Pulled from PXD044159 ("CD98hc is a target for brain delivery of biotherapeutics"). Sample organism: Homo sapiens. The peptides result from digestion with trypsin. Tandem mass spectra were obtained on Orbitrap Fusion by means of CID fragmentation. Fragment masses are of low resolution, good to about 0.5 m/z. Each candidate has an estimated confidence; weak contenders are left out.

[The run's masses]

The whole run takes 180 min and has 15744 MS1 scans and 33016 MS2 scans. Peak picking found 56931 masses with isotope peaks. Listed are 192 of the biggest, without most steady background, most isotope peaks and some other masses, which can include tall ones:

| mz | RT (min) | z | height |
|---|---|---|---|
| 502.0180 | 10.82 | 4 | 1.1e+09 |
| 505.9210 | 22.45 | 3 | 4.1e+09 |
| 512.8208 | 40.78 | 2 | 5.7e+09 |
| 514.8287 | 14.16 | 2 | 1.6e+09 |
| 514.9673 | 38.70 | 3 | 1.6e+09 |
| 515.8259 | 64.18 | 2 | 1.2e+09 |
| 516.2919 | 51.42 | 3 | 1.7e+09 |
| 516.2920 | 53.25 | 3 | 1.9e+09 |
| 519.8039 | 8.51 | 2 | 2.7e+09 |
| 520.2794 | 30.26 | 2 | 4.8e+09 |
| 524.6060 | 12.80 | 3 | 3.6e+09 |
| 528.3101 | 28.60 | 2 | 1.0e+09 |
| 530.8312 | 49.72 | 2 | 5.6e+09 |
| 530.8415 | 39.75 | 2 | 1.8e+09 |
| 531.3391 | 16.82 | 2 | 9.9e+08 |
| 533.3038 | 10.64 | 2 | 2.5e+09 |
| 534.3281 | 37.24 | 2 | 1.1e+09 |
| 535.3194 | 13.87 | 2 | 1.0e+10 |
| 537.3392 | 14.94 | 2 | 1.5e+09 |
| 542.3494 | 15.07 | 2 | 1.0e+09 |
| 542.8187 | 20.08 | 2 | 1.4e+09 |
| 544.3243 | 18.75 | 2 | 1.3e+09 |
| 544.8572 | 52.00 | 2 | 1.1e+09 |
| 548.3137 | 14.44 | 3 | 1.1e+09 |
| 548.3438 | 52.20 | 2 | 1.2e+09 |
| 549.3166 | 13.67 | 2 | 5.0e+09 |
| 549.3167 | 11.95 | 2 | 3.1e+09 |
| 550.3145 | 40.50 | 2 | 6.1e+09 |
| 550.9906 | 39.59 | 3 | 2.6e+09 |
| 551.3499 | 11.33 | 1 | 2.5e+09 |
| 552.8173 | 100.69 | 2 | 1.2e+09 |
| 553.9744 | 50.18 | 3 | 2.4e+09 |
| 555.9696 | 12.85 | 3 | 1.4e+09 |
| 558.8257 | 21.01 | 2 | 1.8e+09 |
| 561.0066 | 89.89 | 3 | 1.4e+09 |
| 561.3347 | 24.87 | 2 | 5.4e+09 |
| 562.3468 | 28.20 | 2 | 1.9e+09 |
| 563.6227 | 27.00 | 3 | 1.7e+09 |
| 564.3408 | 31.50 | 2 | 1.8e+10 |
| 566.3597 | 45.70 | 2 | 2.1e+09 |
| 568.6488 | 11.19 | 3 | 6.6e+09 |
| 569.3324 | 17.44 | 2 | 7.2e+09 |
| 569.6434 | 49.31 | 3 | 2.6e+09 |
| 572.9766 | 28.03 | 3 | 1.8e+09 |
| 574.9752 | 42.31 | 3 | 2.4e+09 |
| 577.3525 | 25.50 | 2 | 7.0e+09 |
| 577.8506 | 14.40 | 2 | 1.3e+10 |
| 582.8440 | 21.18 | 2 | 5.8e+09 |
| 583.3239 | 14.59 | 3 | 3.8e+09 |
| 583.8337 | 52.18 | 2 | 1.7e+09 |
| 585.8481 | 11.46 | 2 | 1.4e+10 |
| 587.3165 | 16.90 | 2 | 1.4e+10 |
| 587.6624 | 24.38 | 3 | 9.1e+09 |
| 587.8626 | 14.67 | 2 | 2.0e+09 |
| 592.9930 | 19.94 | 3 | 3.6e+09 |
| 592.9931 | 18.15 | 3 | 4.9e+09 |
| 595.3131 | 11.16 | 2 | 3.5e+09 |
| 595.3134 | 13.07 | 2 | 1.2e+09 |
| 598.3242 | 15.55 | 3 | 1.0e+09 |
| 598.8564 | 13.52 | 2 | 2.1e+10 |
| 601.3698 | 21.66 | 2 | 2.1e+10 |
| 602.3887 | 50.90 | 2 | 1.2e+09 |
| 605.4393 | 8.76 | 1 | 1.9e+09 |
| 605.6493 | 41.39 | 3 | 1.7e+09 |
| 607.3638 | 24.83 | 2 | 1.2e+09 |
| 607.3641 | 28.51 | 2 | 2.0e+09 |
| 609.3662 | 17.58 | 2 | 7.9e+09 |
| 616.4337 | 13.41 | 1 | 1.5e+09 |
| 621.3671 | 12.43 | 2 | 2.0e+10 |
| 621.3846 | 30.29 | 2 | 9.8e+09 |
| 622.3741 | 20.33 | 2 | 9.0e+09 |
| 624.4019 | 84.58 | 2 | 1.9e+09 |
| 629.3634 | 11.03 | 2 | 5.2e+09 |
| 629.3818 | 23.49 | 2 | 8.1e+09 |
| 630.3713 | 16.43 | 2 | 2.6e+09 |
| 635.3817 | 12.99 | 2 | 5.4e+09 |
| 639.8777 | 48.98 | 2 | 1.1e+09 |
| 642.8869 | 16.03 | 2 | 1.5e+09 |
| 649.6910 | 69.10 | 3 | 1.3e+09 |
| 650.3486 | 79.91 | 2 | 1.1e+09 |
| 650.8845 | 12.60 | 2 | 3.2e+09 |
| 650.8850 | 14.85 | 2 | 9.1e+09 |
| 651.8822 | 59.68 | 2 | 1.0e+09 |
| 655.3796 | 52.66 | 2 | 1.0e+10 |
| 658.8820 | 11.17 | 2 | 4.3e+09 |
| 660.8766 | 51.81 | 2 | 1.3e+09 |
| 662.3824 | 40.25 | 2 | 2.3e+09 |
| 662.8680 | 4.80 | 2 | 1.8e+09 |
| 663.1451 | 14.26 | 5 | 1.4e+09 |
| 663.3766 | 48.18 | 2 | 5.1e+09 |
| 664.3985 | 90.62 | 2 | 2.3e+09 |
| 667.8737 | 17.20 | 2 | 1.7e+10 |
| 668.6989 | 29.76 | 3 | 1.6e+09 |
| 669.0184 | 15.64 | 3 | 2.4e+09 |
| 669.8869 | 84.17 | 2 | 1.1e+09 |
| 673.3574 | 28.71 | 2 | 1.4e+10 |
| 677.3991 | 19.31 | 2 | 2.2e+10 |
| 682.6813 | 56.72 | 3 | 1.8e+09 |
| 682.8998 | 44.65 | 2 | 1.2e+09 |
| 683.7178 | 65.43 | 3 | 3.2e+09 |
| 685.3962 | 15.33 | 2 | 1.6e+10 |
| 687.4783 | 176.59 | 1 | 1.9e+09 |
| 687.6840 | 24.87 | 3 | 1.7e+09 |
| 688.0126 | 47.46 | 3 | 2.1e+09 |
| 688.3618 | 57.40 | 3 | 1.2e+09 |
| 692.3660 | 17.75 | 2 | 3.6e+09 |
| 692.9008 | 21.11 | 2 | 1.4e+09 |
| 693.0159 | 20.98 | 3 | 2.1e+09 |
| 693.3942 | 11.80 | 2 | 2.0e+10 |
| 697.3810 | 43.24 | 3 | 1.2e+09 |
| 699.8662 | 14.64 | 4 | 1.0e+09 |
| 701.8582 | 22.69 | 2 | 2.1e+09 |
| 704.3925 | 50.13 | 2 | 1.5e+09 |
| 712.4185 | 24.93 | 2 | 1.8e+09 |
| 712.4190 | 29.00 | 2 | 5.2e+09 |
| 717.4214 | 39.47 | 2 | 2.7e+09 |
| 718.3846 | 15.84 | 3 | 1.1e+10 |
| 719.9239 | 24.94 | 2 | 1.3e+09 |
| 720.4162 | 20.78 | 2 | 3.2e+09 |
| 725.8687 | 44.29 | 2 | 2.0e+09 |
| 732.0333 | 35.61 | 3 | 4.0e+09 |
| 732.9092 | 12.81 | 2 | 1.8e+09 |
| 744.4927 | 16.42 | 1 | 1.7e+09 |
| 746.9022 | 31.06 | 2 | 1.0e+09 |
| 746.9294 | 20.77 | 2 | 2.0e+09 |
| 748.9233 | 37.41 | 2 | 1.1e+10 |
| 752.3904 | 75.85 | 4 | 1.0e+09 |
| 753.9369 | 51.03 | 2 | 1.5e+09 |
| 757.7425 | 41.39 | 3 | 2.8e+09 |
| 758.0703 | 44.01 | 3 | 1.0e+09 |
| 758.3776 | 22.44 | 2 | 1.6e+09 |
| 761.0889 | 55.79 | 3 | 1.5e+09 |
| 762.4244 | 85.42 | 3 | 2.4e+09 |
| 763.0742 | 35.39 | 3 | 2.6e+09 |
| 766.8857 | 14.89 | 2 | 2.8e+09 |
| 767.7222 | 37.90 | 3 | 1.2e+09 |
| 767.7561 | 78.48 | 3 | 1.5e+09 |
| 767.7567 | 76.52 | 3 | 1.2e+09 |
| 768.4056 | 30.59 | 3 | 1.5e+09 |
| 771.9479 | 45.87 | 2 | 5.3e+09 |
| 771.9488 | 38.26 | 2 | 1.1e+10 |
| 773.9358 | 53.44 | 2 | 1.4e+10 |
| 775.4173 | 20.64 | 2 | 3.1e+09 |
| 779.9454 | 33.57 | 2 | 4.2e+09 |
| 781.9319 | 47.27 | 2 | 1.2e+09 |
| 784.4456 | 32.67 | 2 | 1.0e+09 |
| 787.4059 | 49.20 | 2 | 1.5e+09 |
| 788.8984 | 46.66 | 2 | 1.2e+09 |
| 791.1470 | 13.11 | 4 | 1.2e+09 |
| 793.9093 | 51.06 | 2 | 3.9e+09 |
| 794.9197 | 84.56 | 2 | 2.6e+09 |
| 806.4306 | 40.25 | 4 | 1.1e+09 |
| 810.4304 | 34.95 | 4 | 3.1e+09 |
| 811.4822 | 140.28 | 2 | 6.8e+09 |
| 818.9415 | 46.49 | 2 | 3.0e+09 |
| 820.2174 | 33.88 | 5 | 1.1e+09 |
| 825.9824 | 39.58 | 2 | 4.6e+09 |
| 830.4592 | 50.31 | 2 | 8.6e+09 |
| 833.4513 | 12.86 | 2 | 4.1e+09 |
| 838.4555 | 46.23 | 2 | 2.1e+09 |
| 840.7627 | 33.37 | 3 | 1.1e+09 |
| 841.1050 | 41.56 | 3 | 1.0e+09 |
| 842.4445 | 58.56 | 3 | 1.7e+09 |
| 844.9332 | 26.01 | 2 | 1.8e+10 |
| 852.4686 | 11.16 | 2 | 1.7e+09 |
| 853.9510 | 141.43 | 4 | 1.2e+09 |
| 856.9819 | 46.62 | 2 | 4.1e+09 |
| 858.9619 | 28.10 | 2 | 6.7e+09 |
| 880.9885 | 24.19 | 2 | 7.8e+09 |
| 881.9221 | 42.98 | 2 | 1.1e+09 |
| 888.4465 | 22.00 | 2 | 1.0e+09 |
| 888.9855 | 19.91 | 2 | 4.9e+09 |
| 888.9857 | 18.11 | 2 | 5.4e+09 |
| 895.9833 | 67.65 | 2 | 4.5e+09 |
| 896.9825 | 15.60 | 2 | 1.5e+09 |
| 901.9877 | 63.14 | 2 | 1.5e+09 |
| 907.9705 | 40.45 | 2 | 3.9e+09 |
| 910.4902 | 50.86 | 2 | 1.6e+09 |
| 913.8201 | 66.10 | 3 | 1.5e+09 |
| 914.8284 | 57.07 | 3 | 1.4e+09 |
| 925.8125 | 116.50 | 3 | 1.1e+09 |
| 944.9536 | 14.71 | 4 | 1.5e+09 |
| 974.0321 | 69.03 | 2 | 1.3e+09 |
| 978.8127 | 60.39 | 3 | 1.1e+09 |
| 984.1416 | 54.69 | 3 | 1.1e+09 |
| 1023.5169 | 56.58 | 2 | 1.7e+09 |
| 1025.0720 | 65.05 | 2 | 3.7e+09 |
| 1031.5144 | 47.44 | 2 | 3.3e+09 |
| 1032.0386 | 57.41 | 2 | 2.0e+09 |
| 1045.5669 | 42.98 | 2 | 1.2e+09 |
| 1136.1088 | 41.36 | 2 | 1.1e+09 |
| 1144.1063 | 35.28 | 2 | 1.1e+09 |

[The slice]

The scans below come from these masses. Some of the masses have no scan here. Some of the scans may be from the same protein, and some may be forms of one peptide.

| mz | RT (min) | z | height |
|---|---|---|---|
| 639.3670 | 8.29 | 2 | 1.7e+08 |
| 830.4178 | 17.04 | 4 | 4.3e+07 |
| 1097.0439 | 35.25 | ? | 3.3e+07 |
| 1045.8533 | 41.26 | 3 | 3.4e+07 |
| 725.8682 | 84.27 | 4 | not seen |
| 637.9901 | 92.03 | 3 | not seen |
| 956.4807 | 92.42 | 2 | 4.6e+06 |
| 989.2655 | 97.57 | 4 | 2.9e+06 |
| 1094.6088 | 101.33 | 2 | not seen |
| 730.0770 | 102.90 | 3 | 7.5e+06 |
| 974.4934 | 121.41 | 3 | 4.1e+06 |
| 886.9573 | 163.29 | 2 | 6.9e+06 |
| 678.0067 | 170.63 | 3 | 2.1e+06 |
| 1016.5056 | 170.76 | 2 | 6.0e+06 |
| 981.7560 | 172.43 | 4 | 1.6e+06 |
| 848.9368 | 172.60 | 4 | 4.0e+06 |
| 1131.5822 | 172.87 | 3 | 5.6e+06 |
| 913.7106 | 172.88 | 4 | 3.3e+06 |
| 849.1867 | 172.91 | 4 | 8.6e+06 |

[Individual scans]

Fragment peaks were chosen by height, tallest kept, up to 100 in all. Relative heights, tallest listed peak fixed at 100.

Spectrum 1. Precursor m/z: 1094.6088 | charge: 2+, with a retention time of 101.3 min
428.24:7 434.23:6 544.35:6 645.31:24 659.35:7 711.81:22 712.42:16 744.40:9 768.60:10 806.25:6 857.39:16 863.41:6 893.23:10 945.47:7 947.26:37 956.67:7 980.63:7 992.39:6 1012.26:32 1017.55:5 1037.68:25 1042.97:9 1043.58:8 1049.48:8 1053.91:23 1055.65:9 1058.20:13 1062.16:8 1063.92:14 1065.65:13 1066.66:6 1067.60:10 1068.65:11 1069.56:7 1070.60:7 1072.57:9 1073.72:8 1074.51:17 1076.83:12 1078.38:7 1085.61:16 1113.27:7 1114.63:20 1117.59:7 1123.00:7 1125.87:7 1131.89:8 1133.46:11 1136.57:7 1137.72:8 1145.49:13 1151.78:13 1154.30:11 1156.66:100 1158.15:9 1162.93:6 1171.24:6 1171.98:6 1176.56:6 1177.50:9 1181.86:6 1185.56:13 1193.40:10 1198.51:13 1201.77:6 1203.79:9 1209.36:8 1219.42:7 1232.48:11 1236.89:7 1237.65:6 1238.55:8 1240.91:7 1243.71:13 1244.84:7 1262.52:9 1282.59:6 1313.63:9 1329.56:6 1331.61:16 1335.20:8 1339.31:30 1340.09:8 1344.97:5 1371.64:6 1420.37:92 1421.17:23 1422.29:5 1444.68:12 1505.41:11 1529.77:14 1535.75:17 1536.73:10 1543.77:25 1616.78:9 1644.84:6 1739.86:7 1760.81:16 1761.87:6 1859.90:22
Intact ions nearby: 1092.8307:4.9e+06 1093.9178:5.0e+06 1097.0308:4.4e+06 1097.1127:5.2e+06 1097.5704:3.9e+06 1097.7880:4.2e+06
Fragment matches:
  645.31 y5
  744.40 y6 +V
  857.39 y7 +L
  1043.58 y9 +SV
  1114.63 y10 +A
  1243.71 y11 +E
  1371.64 y12 +Q
  1529.77 y14 +GT
  1616.78 y15 +S
  1760.81 y17 +GS
  1859.90 y18 +V
  428.24 b2 +[TMT6plex]-VV
  659.35 b5 +GSS
  945.47 b8 +GTQ
  1074.51 b9 +E
  1145.49 b10 +A
  1232.48 b11 +S
  1331.61 b12 +V
  1444.68 b13 +L
  1543.77 b14 +V
  1644.84 b15 +T
  1313.63 b12-18
  1739.86 b16-18
  1117.59 a10
  1085.61 parent-18^2
  1244.84 y11 13C
  1761.87 y17 13C
Candidate: [TMT6plex]-VVGSSGTQEASVLVTIQQR (99%)

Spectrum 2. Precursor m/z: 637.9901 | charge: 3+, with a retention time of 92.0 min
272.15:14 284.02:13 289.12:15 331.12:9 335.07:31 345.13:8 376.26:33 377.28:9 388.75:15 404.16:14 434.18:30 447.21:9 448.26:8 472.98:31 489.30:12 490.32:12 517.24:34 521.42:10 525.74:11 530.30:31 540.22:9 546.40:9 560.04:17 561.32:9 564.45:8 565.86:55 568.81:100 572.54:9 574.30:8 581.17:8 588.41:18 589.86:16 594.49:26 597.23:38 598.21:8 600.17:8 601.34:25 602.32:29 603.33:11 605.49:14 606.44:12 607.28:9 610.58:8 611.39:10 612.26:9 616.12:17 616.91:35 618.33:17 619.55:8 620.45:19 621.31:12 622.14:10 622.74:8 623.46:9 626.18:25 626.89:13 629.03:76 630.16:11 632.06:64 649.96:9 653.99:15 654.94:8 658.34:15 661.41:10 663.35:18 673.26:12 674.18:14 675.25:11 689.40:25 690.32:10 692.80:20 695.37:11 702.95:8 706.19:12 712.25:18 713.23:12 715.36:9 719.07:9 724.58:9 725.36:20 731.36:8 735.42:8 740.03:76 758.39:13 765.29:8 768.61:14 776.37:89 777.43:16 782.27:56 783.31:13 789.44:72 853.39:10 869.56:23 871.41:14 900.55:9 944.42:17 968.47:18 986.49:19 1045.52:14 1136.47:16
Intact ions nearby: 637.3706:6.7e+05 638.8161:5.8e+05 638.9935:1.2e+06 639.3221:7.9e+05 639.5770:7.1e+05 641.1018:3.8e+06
Fragment matches:
  335.07 y2 +C[Carbamidomethyl]R
  434.18 y3 +V
  597.23 y4 +Y
  725.36 y5 +Q
  782.27 y6 +G
  853.39 y7 +A
  968.47 y8 +D
  1136.47 y10 +PA
  568.81 y10^2
  490.32 b2 +[TMT6plex]-IF
  618.33 b3 +Q
  689.40 b4 +A
  345.13 b4^2
  776.37 b5 +S
  944.42 b7 +PA
  472.98 b7^2
  530.30 b8^2 +D
  565.86 b9^2 +A
  594.49 b10^2 +G
  658.34 b11^2 +Q
  740.03 b12^2 +Y
  789.44 b13^2 +V
  869.56 b14^2 +C[Carbamidomethyl]
  765.29 y6-17
  702.95 y13-18^2
  601.34 b3-17
  758.39 b5-18
  661.41 a4
  632.06 parent-18^3
  598.21 y4 13C
  690.32 b4 13C
  777.43 b5 13C
  783.31 y6 13C
Candidate: [TMT6plex]-IFQASPADAGQYVC[Carbamidomethyl]R (99%)

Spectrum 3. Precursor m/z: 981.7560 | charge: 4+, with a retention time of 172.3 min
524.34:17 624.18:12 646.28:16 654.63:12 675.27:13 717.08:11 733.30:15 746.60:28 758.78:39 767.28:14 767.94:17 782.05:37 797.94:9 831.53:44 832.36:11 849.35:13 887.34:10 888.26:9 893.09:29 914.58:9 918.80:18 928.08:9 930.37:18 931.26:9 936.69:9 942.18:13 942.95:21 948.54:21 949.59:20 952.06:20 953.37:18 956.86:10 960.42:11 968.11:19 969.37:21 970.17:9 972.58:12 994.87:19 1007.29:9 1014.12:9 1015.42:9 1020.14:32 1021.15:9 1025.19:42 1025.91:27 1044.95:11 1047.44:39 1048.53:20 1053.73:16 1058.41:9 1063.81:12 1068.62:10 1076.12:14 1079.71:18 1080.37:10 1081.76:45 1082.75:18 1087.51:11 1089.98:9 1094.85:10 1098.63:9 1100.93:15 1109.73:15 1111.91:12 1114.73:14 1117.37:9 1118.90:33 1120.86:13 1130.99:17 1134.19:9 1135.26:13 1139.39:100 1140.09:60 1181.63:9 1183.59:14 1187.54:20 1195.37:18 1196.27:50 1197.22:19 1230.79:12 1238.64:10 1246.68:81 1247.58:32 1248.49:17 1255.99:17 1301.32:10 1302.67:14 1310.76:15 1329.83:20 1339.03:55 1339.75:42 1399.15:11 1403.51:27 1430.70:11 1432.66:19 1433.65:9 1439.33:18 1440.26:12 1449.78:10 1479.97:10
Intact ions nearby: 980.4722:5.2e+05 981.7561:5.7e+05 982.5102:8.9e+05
Fragment matches:
  1098.63 y7
  782.05 y12^2
  1139.39 y18^2
  1196.27 y19^2 +L
  1246.68 y20^2 +T
  1310.76 y21^2 +Q
  1339.03 y22^2 +G
  1439.33 y24^2 +AE
  646.28 b4
  733.30 b5 +S
  948.54 b7 +SQ
  1047.44 b8 +V
  1432.66 b12
  1181.63 b20^2
  831.53 y20^3 or y13^2
  1048.53 b8 13C
  1433.65 b12 13C
Candidate: [TMT6plex]-IESSSSQVAEGQTLDLN[Deamidated]C[Carbamidomethyl]LVAGQAHAQVTWHK[TMT6plex] (60%); or [TMT6plex]-IESSSSQVAEGQ[Deamidated]TLDLNC[Carbamidomethyl]LVAGQAHAQVTWHK[TMT6plex] (15%); or [TMT6plex]-IESSSSQVAEGQTLDLNC[Carbamidomethyl]LVAGQAHAQVTWHK[TMT6plex] with an M+1 precursor (10%)

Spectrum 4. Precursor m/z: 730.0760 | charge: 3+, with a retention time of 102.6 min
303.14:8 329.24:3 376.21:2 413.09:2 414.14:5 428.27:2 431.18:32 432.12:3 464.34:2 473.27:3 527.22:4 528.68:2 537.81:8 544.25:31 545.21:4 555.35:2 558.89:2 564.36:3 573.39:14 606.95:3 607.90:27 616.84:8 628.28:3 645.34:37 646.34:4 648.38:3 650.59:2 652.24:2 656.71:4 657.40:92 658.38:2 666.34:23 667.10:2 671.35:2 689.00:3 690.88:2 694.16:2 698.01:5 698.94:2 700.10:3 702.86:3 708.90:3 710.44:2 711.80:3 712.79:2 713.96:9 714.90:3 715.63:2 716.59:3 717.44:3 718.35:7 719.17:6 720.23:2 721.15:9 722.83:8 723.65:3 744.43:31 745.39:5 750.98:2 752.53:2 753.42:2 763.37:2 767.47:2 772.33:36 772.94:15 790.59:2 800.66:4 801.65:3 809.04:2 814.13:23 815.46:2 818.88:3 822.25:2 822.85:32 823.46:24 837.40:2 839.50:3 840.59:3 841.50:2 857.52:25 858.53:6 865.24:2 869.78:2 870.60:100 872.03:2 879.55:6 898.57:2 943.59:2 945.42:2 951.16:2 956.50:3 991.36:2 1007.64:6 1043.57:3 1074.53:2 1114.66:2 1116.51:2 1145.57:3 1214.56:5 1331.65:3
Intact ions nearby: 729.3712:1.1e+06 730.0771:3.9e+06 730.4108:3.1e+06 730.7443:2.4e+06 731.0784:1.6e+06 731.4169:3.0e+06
Same neutral mass as scan 1, in a different charge state. The peaks in common include scan 1's b9, b10, b12, y5, y6, y7, y9 and y10.
Fragment matches:
  303.14 y2 +QR
  431.18 y3 +Q
  544.25 y4 +I
  645.34 y5 +T
  744.43 y6 +V
  857.52 y7 +L
  956.50 y8 +V
  1043.57 y9 +S
  1114.66 y10 +A
  329.24 b1 +[TMT6plex]-V
  428.27 b2 +V
  945.42 b8
  1074.53 b9 +E
  537.81 b9^2
  1145.57 b10 +A
  573.39 b10^2
  616.84 b11^2 +S
  1331.65 b12 +V
  666.34 b12^2
  722.83 b13^2 +L
  772.33 b14^2 +V
  822.85 b15^2 +T
  879.55 b16^2 +I
  943.59 b17^2 +Q
  414.14 y3-17
  527.22 y4-17
  628.28 y5-17
  839.50 y7-18
  1214.56 b11-18
  607.90 b11-18^2
  657.40 b12-18^2
  713.96 b13-18^2
  814.13 b15-18^2
  870.60 b16-18^2
  432.12 y3 13C
  545.21 y4 13C
  646.34 y5 13C
  745.39 y6 13C
  858.53 y7 13C
Candidate: [TMT6plex]-VVGSSGTQEASVLVTIQQR (99%)

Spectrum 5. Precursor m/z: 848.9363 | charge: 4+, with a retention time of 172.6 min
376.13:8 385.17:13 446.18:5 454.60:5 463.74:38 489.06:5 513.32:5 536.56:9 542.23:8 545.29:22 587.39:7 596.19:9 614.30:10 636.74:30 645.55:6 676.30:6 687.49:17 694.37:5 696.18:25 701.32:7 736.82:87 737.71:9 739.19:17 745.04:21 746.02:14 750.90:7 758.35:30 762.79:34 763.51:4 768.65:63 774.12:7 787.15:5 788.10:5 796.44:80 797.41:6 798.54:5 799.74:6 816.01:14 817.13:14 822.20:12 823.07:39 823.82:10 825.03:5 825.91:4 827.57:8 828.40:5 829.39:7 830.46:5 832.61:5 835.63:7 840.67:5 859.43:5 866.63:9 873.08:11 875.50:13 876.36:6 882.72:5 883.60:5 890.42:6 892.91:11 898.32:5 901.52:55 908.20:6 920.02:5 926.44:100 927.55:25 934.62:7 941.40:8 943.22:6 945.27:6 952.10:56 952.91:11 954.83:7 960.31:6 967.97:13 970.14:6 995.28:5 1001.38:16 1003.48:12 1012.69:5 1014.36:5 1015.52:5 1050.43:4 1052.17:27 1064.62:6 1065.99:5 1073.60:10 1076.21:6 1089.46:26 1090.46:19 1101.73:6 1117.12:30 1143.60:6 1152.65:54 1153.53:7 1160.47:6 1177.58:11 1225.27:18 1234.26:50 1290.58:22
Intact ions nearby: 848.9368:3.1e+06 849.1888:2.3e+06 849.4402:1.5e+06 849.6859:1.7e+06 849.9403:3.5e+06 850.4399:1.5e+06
Fragment matches:
  385.17 y3 +PIR
  513.32 y4 +Q
  614.30 y5 +T
  701.32 y6 +S
  758.35 y7 +G
  829.39 y8 +A
  926.44 y9 +P
  463.74 y9^2
  1089.46 y10 +Y
  545.29 y10^2
  1160.47 y11 +A
  873.08 y17^2
  901.52 y18^2 +G
  952.10 y19^2 +T
  1001.38 y20^2 +V
  1052.17 y21^2 +T
  890.42 b7
  1290.58 b11
  796.44 b14^2 +TVT
  875.50 b16^2 +GT
  967.97 b18^2 +QG
  1003.48 b19^2 +A
  1117.12 b21^2 +NL
  1152.65 b22^2 +A
  1234.26 b23^2 +Y
  542.23 b4-17
  866.63 b16-18^2
  1225.27 b23-18^2
  830.46 y8 13C
  927.55 y9 13C
Candidate: [TMT6plex]-ASNGMEASITVTVTGTQGANLAYPAGSTQPIR (99%)

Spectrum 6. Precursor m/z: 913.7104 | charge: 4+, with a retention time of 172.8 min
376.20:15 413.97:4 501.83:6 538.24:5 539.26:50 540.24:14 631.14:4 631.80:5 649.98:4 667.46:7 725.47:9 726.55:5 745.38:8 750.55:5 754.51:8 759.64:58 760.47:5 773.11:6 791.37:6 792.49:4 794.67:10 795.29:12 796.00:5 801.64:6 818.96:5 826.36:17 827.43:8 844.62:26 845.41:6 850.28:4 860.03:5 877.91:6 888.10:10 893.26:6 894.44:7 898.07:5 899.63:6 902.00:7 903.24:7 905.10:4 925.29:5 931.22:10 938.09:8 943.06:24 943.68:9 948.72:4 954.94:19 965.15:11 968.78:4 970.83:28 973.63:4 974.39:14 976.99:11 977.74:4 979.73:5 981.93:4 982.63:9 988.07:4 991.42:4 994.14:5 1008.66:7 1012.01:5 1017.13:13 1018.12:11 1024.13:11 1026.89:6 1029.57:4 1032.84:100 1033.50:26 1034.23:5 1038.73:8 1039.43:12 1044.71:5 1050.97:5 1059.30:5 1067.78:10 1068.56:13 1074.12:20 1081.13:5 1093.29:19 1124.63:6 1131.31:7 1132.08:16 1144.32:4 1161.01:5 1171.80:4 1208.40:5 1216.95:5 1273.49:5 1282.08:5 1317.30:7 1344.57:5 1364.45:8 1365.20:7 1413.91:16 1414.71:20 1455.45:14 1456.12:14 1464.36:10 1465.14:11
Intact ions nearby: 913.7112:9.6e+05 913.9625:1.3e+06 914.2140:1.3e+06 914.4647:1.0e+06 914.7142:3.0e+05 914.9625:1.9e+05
Fragment matches:
  376.20 y1 +K[TMT6plex]
  539.26 y2 +Y
  725.47 y3 +W
  826.36 y4 +T
  1124.63 y7 +AQV
  759.64 y11^2
  1074.12 y17^2
  1132.08 y18^2 +D
  888.10 y22^3
  791.37 b8
  991.42 b10 +AE
  1032.84 b20^2
  1067.78 b21^2 +A
  1413.91 b28^2
  1464.36 b29^2 +T
  844.62 y13^2 or b17-18^2
  540.24 y2 13C
  726.55 y3 13C
  827.43 y4 13C
Candidate: IESSSSTVAEGQTLDLSC[Carbamidomethyl]VVAGQAHAQVTWYK[TMT6plex] (99%)

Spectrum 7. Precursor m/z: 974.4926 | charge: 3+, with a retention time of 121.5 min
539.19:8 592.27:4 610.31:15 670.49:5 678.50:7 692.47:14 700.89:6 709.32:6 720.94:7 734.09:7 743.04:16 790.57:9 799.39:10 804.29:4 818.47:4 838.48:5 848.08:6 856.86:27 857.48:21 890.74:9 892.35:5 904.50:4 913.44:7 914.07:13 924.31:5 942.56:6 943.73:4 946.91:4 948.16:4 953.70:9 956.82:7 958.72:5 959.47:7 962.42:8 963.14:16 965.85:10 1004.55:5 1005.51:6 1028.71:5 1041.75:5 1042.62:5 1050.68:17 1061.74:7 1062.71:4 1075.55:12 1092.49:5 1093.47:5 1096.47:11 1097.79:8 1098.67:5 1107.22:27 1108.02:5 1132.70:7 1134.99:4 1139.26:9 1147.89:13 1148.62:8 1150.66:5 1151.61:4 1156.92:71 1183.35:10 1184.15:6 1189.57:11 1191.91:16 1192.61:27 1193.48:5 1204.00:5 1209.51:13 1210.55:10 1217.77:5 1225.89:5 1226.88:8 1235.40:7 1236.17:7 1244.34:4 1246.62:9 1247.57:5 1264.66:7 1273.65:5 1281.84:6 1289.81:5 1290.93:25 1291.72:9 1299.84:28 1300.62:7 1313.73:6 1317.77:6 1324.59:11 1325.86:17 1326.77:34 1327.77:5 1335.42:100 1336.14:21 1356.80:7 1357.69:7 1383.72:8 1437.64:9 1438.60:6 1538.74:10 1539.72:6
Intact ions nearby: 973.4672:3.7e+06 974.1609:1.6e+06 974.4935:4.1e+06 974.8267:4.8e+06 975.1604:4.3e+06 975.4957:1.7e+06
Fragment matches:
  539.19 y5
  610.31 y6 +A
  709.32 y7 +V
  1096.47 y10 +NC[Carbamidomethyl]L
  1209.51 y11 +L
  1324.59 y12 +D
  1437.64 y13 +L
  1538.74 y14 +T
  838.48 y15^2 +H
  959.47 y18^2 +ANG
  1004.55 b8
  1075.55 b9 +A
  1189.57 b10 +N
  1246.62 b11 +G
  692.47 b12^2 +H
  743.04 b13^2 +T
  799.39 b14^2 +L
  856.86 b15^2 +D
  913.44 b16^2 +L
  1107.22 b19^2 +NC[Carbamidomethyl]L
  1156.92 b20^2 +V
  1299.84 b23^2 +ASQ
  1335.42 b24^2 +A
  592.27 y6-18
  790.57 b14-18^2
  1050.68 b18^2 or y20-18^2
  1192.61 b21^2 or y11-17
  1210.55 y11 13C
  1247.57 b11 13C
  1438.60 y13 13C
  1539.72 y14 13C
Candidate: [TMT6plex]-IESSSASLANGHTLDLNC[Carbamidomethyl]LVASQAPH (99%)

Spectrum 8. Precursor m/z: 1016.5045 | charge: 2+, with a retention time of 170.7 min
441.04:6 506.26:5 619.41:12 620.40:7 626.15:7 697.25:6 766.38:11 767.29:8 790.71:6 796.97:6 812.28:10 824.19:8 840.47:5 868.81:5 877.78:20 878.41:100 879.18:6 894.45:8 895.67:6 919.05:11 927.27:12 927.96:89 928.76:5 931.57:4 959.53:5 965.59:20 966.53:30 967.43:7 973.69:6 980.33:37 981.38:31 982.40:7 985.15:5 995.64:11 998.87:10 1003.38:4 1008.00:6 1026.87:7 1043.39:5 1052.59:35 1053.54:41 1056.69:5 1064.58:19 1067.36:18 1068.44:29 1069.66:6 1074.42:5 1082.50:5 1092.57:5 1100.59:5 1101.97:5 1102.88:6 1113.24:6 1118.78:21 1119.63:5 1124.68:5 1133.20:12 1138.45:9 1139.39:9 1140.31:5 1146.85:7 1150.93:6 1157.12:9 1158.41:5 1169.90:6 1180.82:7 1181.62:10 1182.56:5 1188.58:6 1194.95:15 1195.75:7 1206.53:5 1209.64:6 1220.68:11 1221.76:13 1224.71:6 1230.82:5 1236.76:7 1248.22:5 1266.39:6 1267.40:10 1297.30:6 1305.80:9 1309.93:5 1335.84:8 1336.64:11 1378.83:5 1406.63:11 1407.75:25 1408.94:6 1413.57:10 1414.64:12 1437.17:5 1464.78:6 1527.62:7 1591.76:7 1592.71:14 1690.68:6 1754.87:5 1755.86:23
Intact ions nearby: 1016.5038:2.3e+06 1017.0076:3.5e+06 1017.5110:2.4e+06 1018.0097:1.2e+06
Fragment matches:
  441.04 y3 +YVC[Carbamidomethyl]
  626.15 y5 +GQ
  697.25 y6 +A
  812.28 y7 +D
  980.33 y9 +PA
  1067.36 y10 +S
  1138.45 y11 +A
  1413.57 y13 +FQ
  506.26 b2 +[TMT6plex]-LY
  619.41 b3 +I
  766.38 b4 +F
  894.45 b5 +Q
  965.59 b6 +A
  1052.59 b7 +S
  1220.68 b9 +PA
  1406.63 b11 +DA
  1591.76 b13 +GQ
  1754.87 b14 +Y
Candidate: [TMT6plex]-LYIFQASPADAGQYVC[Carbamidomethyl] (99%)

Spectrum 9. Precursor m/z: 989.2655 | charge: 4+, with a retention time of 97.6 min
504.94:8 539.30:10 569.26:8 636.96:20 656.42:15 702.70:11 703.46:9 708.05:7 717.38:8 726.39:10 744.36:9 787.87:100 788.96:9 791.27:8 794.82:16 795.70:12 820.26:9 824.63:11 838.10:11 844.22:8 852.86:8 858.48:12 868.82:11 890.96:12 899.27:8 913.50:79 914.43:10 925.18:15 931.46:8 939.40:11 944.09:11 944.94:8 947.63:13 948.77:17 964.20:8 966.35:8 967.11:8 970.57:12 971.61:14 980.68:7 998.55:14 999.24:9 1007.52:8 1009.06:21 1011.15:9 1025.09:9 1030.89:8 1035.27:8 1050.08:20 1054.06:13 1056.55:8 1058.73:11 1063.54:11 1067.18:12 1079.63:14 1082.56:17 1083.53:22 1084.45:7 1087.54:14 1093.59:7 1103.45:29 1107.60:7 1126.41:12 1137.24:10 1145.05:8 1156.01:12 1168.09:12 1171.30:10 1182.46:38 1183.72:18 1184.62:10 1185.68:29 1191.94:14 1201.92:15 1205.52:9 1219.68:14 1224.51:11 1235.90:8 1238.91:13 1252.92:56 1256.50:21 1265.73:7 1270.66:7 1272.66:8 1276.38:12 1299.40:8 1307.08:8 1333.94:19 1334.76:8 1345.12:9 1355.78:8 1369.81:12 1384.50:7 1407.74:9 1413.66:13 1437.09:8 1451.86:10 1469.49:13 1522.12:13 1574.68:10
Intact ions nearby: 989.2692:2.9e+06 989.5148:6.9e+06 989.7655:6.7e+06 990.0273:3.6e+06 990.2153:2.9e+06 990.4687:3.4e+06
Fragment matches:
  1087.54 y17^2
  1145.05 y18^2 +D
  1201.92 y19^2 +L
  656.42 b4
  1451.86 b12
  947.63 b16^2
  1183.72 b20^2
  890.96 b15^2 or y22-18^3
Candidate: [TMT6plex]-IEPSSSHVAEGQTLDLNC[Carbamidomethyl]VVPGQAHAQVTWHK[TMT6plex] (90%)

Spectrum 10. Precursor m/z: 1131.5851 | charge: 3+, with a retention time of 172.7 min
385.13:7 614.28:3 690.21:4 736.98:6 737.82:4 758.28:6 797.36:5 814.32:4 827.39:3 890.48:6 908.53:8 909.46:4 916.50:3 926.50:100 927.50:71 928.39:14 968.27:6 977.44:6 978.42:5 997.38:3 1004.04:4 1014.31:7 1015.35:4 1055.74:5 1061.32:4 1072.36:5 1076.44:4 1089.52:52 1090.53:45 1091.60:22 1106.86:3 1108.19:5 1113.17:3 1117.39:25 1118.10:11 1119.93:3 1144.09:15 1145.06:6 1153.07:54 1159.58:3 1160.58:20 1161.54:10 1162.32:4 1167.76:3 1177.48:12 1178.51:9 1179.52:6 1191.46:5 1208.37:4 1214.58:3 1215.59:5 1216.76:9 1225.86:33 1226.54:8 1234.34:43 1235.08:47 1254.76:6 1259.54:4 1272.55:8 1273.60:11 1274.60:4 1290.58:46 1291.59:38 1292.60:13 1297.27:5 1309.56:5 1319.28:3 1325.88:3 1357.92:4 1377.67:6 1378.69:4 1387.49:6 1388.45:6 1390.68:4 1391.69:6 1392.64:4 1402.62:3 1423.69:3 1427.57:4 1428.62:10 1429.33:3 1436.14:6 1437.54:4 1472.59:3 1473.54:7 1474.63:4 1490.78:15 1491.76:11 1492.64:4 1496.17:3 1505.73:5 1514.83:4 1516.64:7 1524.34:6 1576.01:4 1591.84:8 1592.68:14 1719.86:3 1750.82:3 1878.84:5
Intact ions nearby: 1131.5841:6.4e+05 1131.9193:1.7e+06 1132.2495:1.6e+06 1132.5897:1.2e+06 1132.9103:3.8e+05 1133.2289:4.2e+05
Same neutral mass as scan 5, in a different charge state and at about the same time. Shared peaks include that scan's b11, b21^2, b22^2, b23^2, y5, y9, y10 and y11.
Fragment matches:
  614.28 y5
  926.50 y9
  1089.52 y10 +Y
  1160.58 y11 +A
  890.48 b7
  977.44 b8 +S
  1290.58 b11 +ITV
  1391.69 b12 +T
  1490.78 b13 +V
  1591.84 b14 +T
  1117.39 b21^2
  1153.07 b22^2 +A
  1234.34 b23^2 +Y
  908.53 y9-18
  1273.60 y12 or b11-17
  927.50 y9 13C
  1161.54 y11 13C
  1291.59 b11 13C
  1392.64 b12 13C
  1491.76 b13 13C
Candidate: [TMT6plex]-ASNGMEASITVTVTGTQGANLAYPAGSTQPIR (99%)

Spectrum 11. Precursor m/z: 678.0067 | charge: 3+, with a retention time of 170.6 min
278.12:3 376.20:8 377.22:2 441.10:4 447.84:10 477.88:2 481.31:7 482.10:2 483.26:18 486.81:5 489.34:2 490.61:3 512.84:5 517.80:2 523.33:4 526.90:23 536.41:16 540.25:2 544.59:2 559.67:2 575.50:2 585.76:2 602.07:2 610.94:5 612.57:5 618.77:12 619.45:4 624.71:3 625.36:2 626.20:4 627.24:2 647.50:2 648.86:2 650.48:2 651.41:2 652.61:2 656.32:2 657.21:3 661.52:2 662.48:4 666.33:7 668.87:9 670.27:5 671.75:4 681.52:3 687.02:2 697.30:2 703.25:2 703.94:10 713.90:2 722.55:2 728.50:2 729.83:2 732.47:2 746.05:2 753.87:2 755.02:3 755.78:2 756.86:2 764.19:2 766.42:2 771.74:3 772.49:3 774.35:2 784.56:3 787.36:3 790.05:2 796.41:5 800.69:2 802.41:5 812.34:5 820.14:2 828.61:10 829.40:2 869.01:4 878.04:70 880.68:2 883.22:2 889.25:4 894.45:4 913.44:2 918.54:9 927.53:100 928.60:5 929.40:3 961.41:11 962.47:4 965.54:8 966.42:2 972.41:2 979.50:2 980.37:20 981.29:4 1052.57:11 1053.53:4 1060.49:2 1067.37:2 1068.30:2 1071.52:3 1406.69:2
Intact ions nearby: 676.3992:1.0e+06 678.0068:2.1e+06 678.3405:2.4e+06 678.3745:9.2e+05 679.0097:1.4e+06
Same neutral mass as scan 8, in a different charge state and at about the same time. The peaks in common include scan 8's b6, b7, y3, y5, y6, y7, y9 and y10.
Fragment matches:
  278.12 y2 +VC[Carbamidomethyl]
  441.10 y3 +Y
  626.20 y5 +GQ
  697.30 y6 +A
  812.34 y7 +D
  980.37 y9 +PA
  1067.37 y10 +S
  619.45 b3 +[TMT6plex]-LYI
  894.45 b5 +FQ
  447.84 b5^2
  965.54 b6 +A
  483.26 b6^2
  1052.57 b7 +S
  526.90 b7^2
  610.94 b9^2 +PA
  703.94 b11^2 +DA
  796.41 b13^2 +GQ
  878.04 b14^2 +Y
  927.53 b15^2 +V
  918.54 b15-18^2
  627.24 y5 13C
  966.42 b6 13C
  981.29 y9 13C
  1053.53 b7 13C
  1068.30 y10 13C
Candidate: [TMT6plex]-LYIFQASPADAGQYVC[Carbamidomethyl] (90%)

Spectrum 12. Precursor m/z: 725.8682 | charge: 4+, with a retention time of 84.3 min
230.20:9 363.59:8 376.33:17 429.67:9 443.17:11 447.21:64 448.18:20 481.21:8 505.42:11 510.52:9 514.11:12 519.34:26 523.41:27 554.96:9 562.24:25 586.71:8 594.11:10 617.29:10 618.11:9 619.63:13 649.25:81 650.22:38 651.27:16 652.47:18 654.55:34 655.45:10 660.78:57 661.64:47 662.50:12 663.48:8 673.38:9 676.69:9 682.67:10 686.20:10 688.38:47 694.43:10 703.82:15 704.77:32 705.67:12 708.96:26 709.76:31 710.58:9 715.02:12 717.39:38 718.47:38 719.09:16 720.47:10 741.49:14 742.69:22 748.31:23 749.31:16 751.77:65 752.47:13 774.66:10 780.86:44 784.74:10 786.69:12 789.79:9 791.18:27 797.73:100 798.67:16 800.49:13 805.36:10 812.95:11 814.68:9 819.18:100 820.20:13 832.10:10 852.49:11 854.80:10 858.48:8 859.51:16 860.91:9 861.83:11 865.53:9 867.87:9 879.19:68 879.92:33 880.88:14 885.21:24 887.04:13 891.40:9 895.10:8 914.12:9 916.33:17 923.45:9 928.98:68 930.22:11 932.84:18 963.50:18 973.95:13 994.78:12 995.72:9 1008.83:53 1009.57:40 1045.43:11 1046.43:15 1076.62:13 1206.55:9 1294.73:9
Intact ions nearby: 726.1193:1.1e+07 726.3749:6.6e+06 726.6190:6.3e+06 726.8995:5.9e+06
Fragment matches:
  447.21 y5
  562.24 y6 +N[Deamidated]
  649.25 y7 +S
  748.31 y8 +V
  885.21 y9 +H
  1045.43 y10 +C[Carbamidomethyl]
  523.41 y10^2
  654.55 y12^2 +YV
  719.09 y13^2 +E
  519.34 b7^2
  660.78 b10^2 +PAD
  704.77 b11^2 +S
  797.73 b13^2 +GE
  879.19 b14^2 +Y
  928.98 b15^2 +V
  1008.83 b16^2 +C[Carbamidomethyl]
  751.77 b18^3 +HV
  819.18 b20^3 +SN[Deamidated]
  448.18 y5 13C
  650.22 y7 13C
Candidate: [TMT6plex]-LRIPQVTPADSGEYVC[Carbamidomethyl]HVSN[Deamidated]GAGSR (95%)

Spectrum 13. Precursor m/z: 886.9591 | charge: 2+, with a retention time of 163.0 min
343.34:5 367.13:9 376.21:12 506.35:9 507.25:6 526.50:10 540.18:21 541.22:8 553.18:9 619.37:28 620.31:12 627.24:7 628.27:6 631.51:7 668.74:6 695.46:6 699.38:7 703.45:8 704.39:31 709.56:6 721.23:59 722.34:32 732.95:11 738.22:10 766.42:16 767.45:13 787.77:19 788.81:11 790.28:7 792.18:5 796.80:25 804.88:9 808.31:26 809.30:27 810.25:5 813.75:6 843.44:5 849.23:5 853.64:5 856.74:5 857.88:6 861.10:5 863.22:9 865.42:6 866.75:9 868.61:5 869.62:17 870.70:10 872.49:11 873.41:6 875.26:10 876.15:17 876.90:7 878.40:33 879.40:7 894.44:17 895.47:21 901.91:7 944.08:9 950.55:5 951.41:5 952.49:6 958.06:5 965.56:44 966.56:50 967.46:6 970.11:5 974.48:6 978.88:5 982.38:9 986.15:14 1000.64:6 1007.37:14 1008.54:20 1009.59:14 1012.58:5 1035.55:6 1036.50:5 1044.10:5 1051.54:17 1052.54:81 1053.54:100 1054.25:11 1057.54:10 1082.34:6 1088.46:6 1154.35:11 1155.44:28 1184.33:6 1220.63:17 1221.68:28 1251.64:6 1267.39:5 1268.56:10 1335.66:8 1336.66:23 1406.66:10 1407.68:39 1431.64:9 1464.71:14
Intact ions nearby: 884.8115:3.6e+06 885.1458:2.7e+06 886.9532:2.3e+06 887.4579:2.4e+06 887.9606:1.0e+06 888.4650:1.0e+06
Relative to scan 8, the neutral mass is about 259.09 Da lighter. Shared peaks include scan 8's b2, b3, b4, b5, b6, b7, b9 and b11. Shifted by that mass: scan 8's y5 to 367.13 (y3 here), y7 to 553.18 (y5 here), y9 to 721.23 (y7 here), y10 to 808.31 (y8 here), y13 to 1154.35 (y11 here).
Fragment matches:
  367.13 y3 +GQY
  553.18 y5 +DA
  721.23 y7 +PA
  808.31 y8 +S
  1007.37 y10 +QA
  1154.35 y11 +F
  343.34 b1 +[TMT6plex]-L
  506.35 b2 +Y
  619.37 b3 +I
  766.42 b4 +F
  894.44 b5 +Q
  965.56 b6 +A
  1052.54 b7 +S
  1220.63 b9 +PA
  1335.66 b10 +D
  1406.66 b11 +A
  790.28 y8-18
  1035.55 b7-17
  620.31 b3 13C
  722.34 y7 13C
Candidate: [TMT6plex]-LYIFQASPADAGQY (99%)

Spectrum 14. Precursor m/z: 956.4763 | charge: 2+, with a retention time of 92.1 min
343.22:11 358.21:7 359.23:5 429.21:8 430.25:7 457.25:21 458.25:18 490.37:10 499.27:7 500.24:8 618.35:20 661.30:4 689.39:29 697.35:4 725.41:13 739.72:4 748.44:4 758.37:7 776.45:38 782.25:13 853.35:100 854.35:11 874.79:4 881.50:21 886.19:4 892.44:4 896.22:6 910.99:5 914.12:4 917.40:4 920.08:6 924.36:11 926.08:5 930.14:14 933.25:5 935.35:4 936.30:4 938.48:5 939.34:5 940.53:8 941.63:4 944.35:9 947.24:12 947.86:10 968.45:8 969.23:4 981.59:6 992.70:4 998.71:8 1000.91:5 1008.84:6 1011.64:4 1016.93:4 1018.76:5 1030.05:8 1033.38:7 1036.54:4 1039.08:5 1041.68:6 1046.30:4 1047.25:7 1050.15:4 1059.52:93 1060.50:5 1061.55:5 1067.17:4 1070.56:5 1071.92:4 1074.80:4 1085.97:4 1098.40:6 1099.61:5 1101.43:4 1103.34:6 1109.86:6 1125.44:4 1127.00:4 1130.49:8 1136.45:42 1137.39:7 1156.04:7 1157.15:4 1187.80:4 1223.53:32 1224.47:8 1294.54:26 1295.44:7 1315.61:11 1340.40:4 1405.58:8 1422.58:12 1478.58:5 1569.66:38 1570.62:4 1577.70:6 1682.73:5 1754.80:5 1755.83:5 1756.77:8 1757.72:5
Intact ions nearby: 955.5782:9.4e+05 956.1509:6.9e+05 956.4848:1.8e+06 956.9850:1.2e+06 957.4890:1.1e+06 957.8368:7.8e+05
The same neutral mass as scan 2, in a different charge state and at about the same time. Recurring here: that scan's b3, b4, b5, y5, y6, y7, y8 and y10.
Fragment matches:
  725.41 y5
  782.25 y6 +G
  853.35 y7 +A
  968.45 y8 +D
  1136.45 y10 +PA
  1223.53 y11 +S
  1294.54 y12 +A
  1422.58 y13 +Q
  1569.66 y14 +F
  343.22 b1 +[TMT6plex]-I
  490.37 b2 +F
  618.35 b3 +Q
  689.39 b4 +A
  776.45 b5 +S
  1059.52 b8 +PAD
  1130.49 b9 +A
  1315.61 b11 +GQ
  1577.70 b13 +YV
  1405.58 y13-17
  758.37 b5-18
  661.30 a4
  748.44 a5
  947.24 parent-18^2
  854.35 y7 13C
  1060.50 b8 13C
  1137.39 y10 13C
  1224.47 y11 13C
  1295.44 y12 13C
  1570.62 y14 13C
Candidate: [TMT6plex]-IFQASPADAGQYVC[Carbamidomethyl]R (90%)

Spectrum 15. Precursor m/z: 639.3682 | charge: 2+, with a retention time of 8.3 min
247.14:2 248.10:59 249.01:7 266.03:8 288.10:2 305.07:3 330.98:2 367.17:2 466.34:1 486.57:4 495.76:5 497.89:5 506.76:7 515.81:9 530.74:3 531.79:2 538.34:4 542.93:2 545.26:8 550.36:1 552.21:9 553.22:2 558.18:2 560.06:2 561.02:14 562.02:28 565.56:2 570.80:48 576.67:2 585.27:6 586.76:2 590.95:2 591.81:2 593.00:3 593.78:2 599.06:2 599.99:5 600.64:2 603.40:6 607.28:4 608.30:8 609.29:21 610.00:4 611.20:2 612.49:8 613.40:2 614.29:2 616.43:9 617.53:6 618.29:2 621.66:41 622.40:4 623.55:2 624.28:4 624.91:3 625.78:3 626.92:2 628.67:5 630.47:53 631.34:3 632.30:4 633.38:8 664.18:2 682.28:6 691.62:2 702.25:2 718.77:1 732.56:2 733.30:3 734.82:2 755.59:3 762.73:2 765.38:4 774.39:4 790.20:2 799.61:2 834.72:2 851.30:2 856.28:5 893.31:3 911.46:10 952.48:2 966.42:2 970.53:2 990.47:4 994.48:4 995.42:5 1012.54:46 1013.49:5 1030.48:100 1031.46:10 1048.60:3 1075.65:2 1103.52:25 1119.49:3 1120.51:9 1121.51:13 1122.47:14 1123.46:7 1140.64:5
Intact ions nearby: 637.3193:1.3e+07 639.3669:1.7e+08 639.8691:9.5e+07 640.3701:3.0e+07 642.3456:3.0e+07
Fragment matches:
  545.26 y5
  682.28 y6 +H
  911.46 y8 +QT
  367.17 b1 +[TMT6plex]-H
  733.30 b4 +QTH
  990.47 b7 +GSL
  1103.52 b8 +L
  552.21 b8^2
  765.38 y7-18
  630.47 parent-18^2
Candidate: [TMT6plex]-HQTHGSLLR (90%)

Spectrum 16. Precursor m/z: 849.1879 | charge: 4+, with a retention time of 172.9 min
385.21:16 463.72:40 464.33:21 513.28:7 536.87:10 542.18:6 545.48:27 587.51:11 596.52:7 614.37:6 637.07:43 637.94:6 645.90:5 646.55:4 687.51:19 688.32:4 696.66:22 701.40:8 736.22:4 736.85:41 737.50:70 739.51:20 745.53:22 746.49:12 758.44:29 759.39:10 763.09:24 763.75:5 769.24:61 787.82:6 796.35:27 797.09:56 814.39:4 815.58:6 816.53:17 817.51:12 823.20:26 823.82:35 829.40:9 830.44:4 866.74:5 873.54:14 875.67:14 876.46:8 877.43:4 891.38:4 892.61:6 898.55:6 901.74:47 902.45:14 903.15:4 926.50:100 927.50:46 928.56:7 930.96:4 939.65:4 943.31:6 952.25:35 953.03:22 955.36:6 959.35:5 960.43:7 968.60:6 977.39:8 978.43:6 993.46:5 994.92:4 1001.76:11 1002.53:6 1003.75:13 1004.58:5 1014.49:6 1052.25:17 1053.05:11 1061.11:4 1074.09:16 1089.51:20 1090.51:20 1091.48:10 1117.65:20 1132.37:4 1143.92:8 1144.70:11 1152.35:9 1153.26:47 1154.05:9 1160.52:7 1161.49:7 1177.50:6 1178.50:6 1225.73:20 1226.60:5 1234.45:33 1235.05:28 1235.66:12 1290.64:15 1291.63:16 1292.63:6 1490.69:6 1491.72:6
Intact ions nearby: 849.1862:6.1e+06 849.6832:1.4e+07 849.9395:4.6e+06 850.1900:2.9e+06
Fragment matches:
  385.21 y3 +PIR
  513.28 y4 +Q
  614.37 y5 +T
  701.40 y6 +S
  758.44 y7 +G
  829.40 y8 +A
  926.50 y9 +P
  463.72 y9^2
  1089.51 y10 +Y
  545.48 y10^2
  1160.52 y11 +A
  823.20 y16^2
  901.74 y18^2 +GT
  952.25 y19^2 +T
  977.39 b8
  1290.64 b11 +ITV
  1490.69 b13 +TV
  875.67 b16^2 +TGT
  968.60 b18^2 +Q[Deamidated]G
  1061.11 b20^2 +AN
  1117.65 b21^2 +L
  1153.26 b22^2 +A
  1234.45 b23^2 +Y
  542.18 b4-17
  960.43 b8-17
  1225.73 b23-18^2
  873.54 y17^2 or b7-17
  1052.25 b20-18^2 or y21^2
  759.39 y7 13C
  830.44 y8 13C
  927.50 y9 13C
  978.43 b8 13C
  1491.72 b13 13C
Candidate: [TMT6plex]-ASNGMEASITVTVTGTQ[Deamidated]GANLAYPAGSTQPIR (45%); or [TMT6plex]-ASNGMEASITVTVTGTQGAN[Deamidated]LAYPAGSTQPIR (30%); or [TMT6plex]-ASN[Deamidated]GMEASITVTVTGTQGANLAYPAGSTQPIR (20%)
Same sequence; the site is what is uncertain.

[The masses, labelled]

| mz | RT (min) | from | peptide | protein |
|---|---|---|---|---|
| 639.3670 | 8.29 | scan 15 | [TMT6plex]-HQTHGSLLR | HSPG2 |
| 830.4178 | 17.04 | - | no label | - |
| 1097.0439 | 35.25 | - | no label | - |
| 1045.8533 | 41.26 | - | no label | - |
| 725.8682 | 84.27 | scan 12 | [TMT6plex]-LRIPQVTPADSGEYVC[Carbamidomethyl]HVSN[Deamidated]GAGSR | HSPG2 |
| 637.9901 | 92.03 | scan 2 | [TMT6plex]-IFQASPADAGQYVC[Carbamidomethyl]R | HSPG2 |
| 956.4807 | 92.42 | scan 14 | [TMT6plex]-IFQASPADAGQYVC[Carbamidomethyl]R | HSPG2 |
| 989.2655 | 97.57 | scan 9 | [TMT6plex]-IEPSSSHVAEGQTLDLNC[Carbamidomethyl]VVPGQAHAQVTWHK[TMT6plex] | HSPG2 |
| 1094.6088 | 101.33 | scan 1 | [TMT6plex]-VVGSSGTQEASVLVTIQQR | HSPG2 |
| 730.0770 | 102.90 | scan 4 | [TMT6plex]-VVGSSGTQEASVLVTIQQR | HSPG2 |
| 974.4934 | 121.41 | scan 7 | [TMT6plex]-IESSSASLANGHTLDLNC[Carbamidomethyl]LVASQAPH | HSPG2 |
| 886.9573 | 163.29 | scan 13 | [TMT6plex]-LYIFQASPADAGQY | HSPG2 |
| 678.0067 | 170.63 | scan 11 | [TMT6plex]-LYIFQASPADAGQYVC[Carbamidomethyl] | HSPG2 |
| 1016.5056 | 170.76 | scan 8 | [TMT6plex]-LYIFQASPADAGQYVC[Carbamidomethyl] | HSPG2 |
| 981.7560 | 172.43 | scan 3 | [TMT6plex]-IESSSSQVAEGQTLDLN[Deamidated]C[Carbamidomethyl]LVAGQAHAQVTWHK[TMT6plex] (modification uncertain) | HSPG2 |
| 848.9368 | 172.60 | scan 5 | [TMT6plex]-ASNGMEASITVTVTGTQGANLAYPAGSTQPIR | HSPG2 |
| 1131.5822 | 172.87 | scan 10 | [TMT6plex]-ASNGMEASITVTVTGTQGANLAYPAGSTQPIR | HSPG2 |
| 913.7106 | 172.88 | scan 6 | IESSSSTVAEGQTLDLSC[Carbamidomethyl]VVAGQAHAQVTWYK[TMT6plex] | HSPG2 |
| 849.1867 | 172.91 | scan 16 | [TMT6plex]-ASNGMEASITVTVTGTQ[Deamidated]GANLAYPAGSTQPIR (site uncertain) | HSPG2 |

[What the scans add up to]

- Scans 1, 2, 3, 4, 5, 6, 7, 8, 9, 10, 11, 12, 13, 14, 15 and 16: 11 peptides of Basement membrane-specific heparan sulfate proteoglycan core protein (HSPG2, P98160). These scans cover residues 2156-2187, 2196-2204, 2249-2280, 2296-2344, 2441-2472, 2505-2523, 2538-2563 and 2585-2609 of its 4391 residues.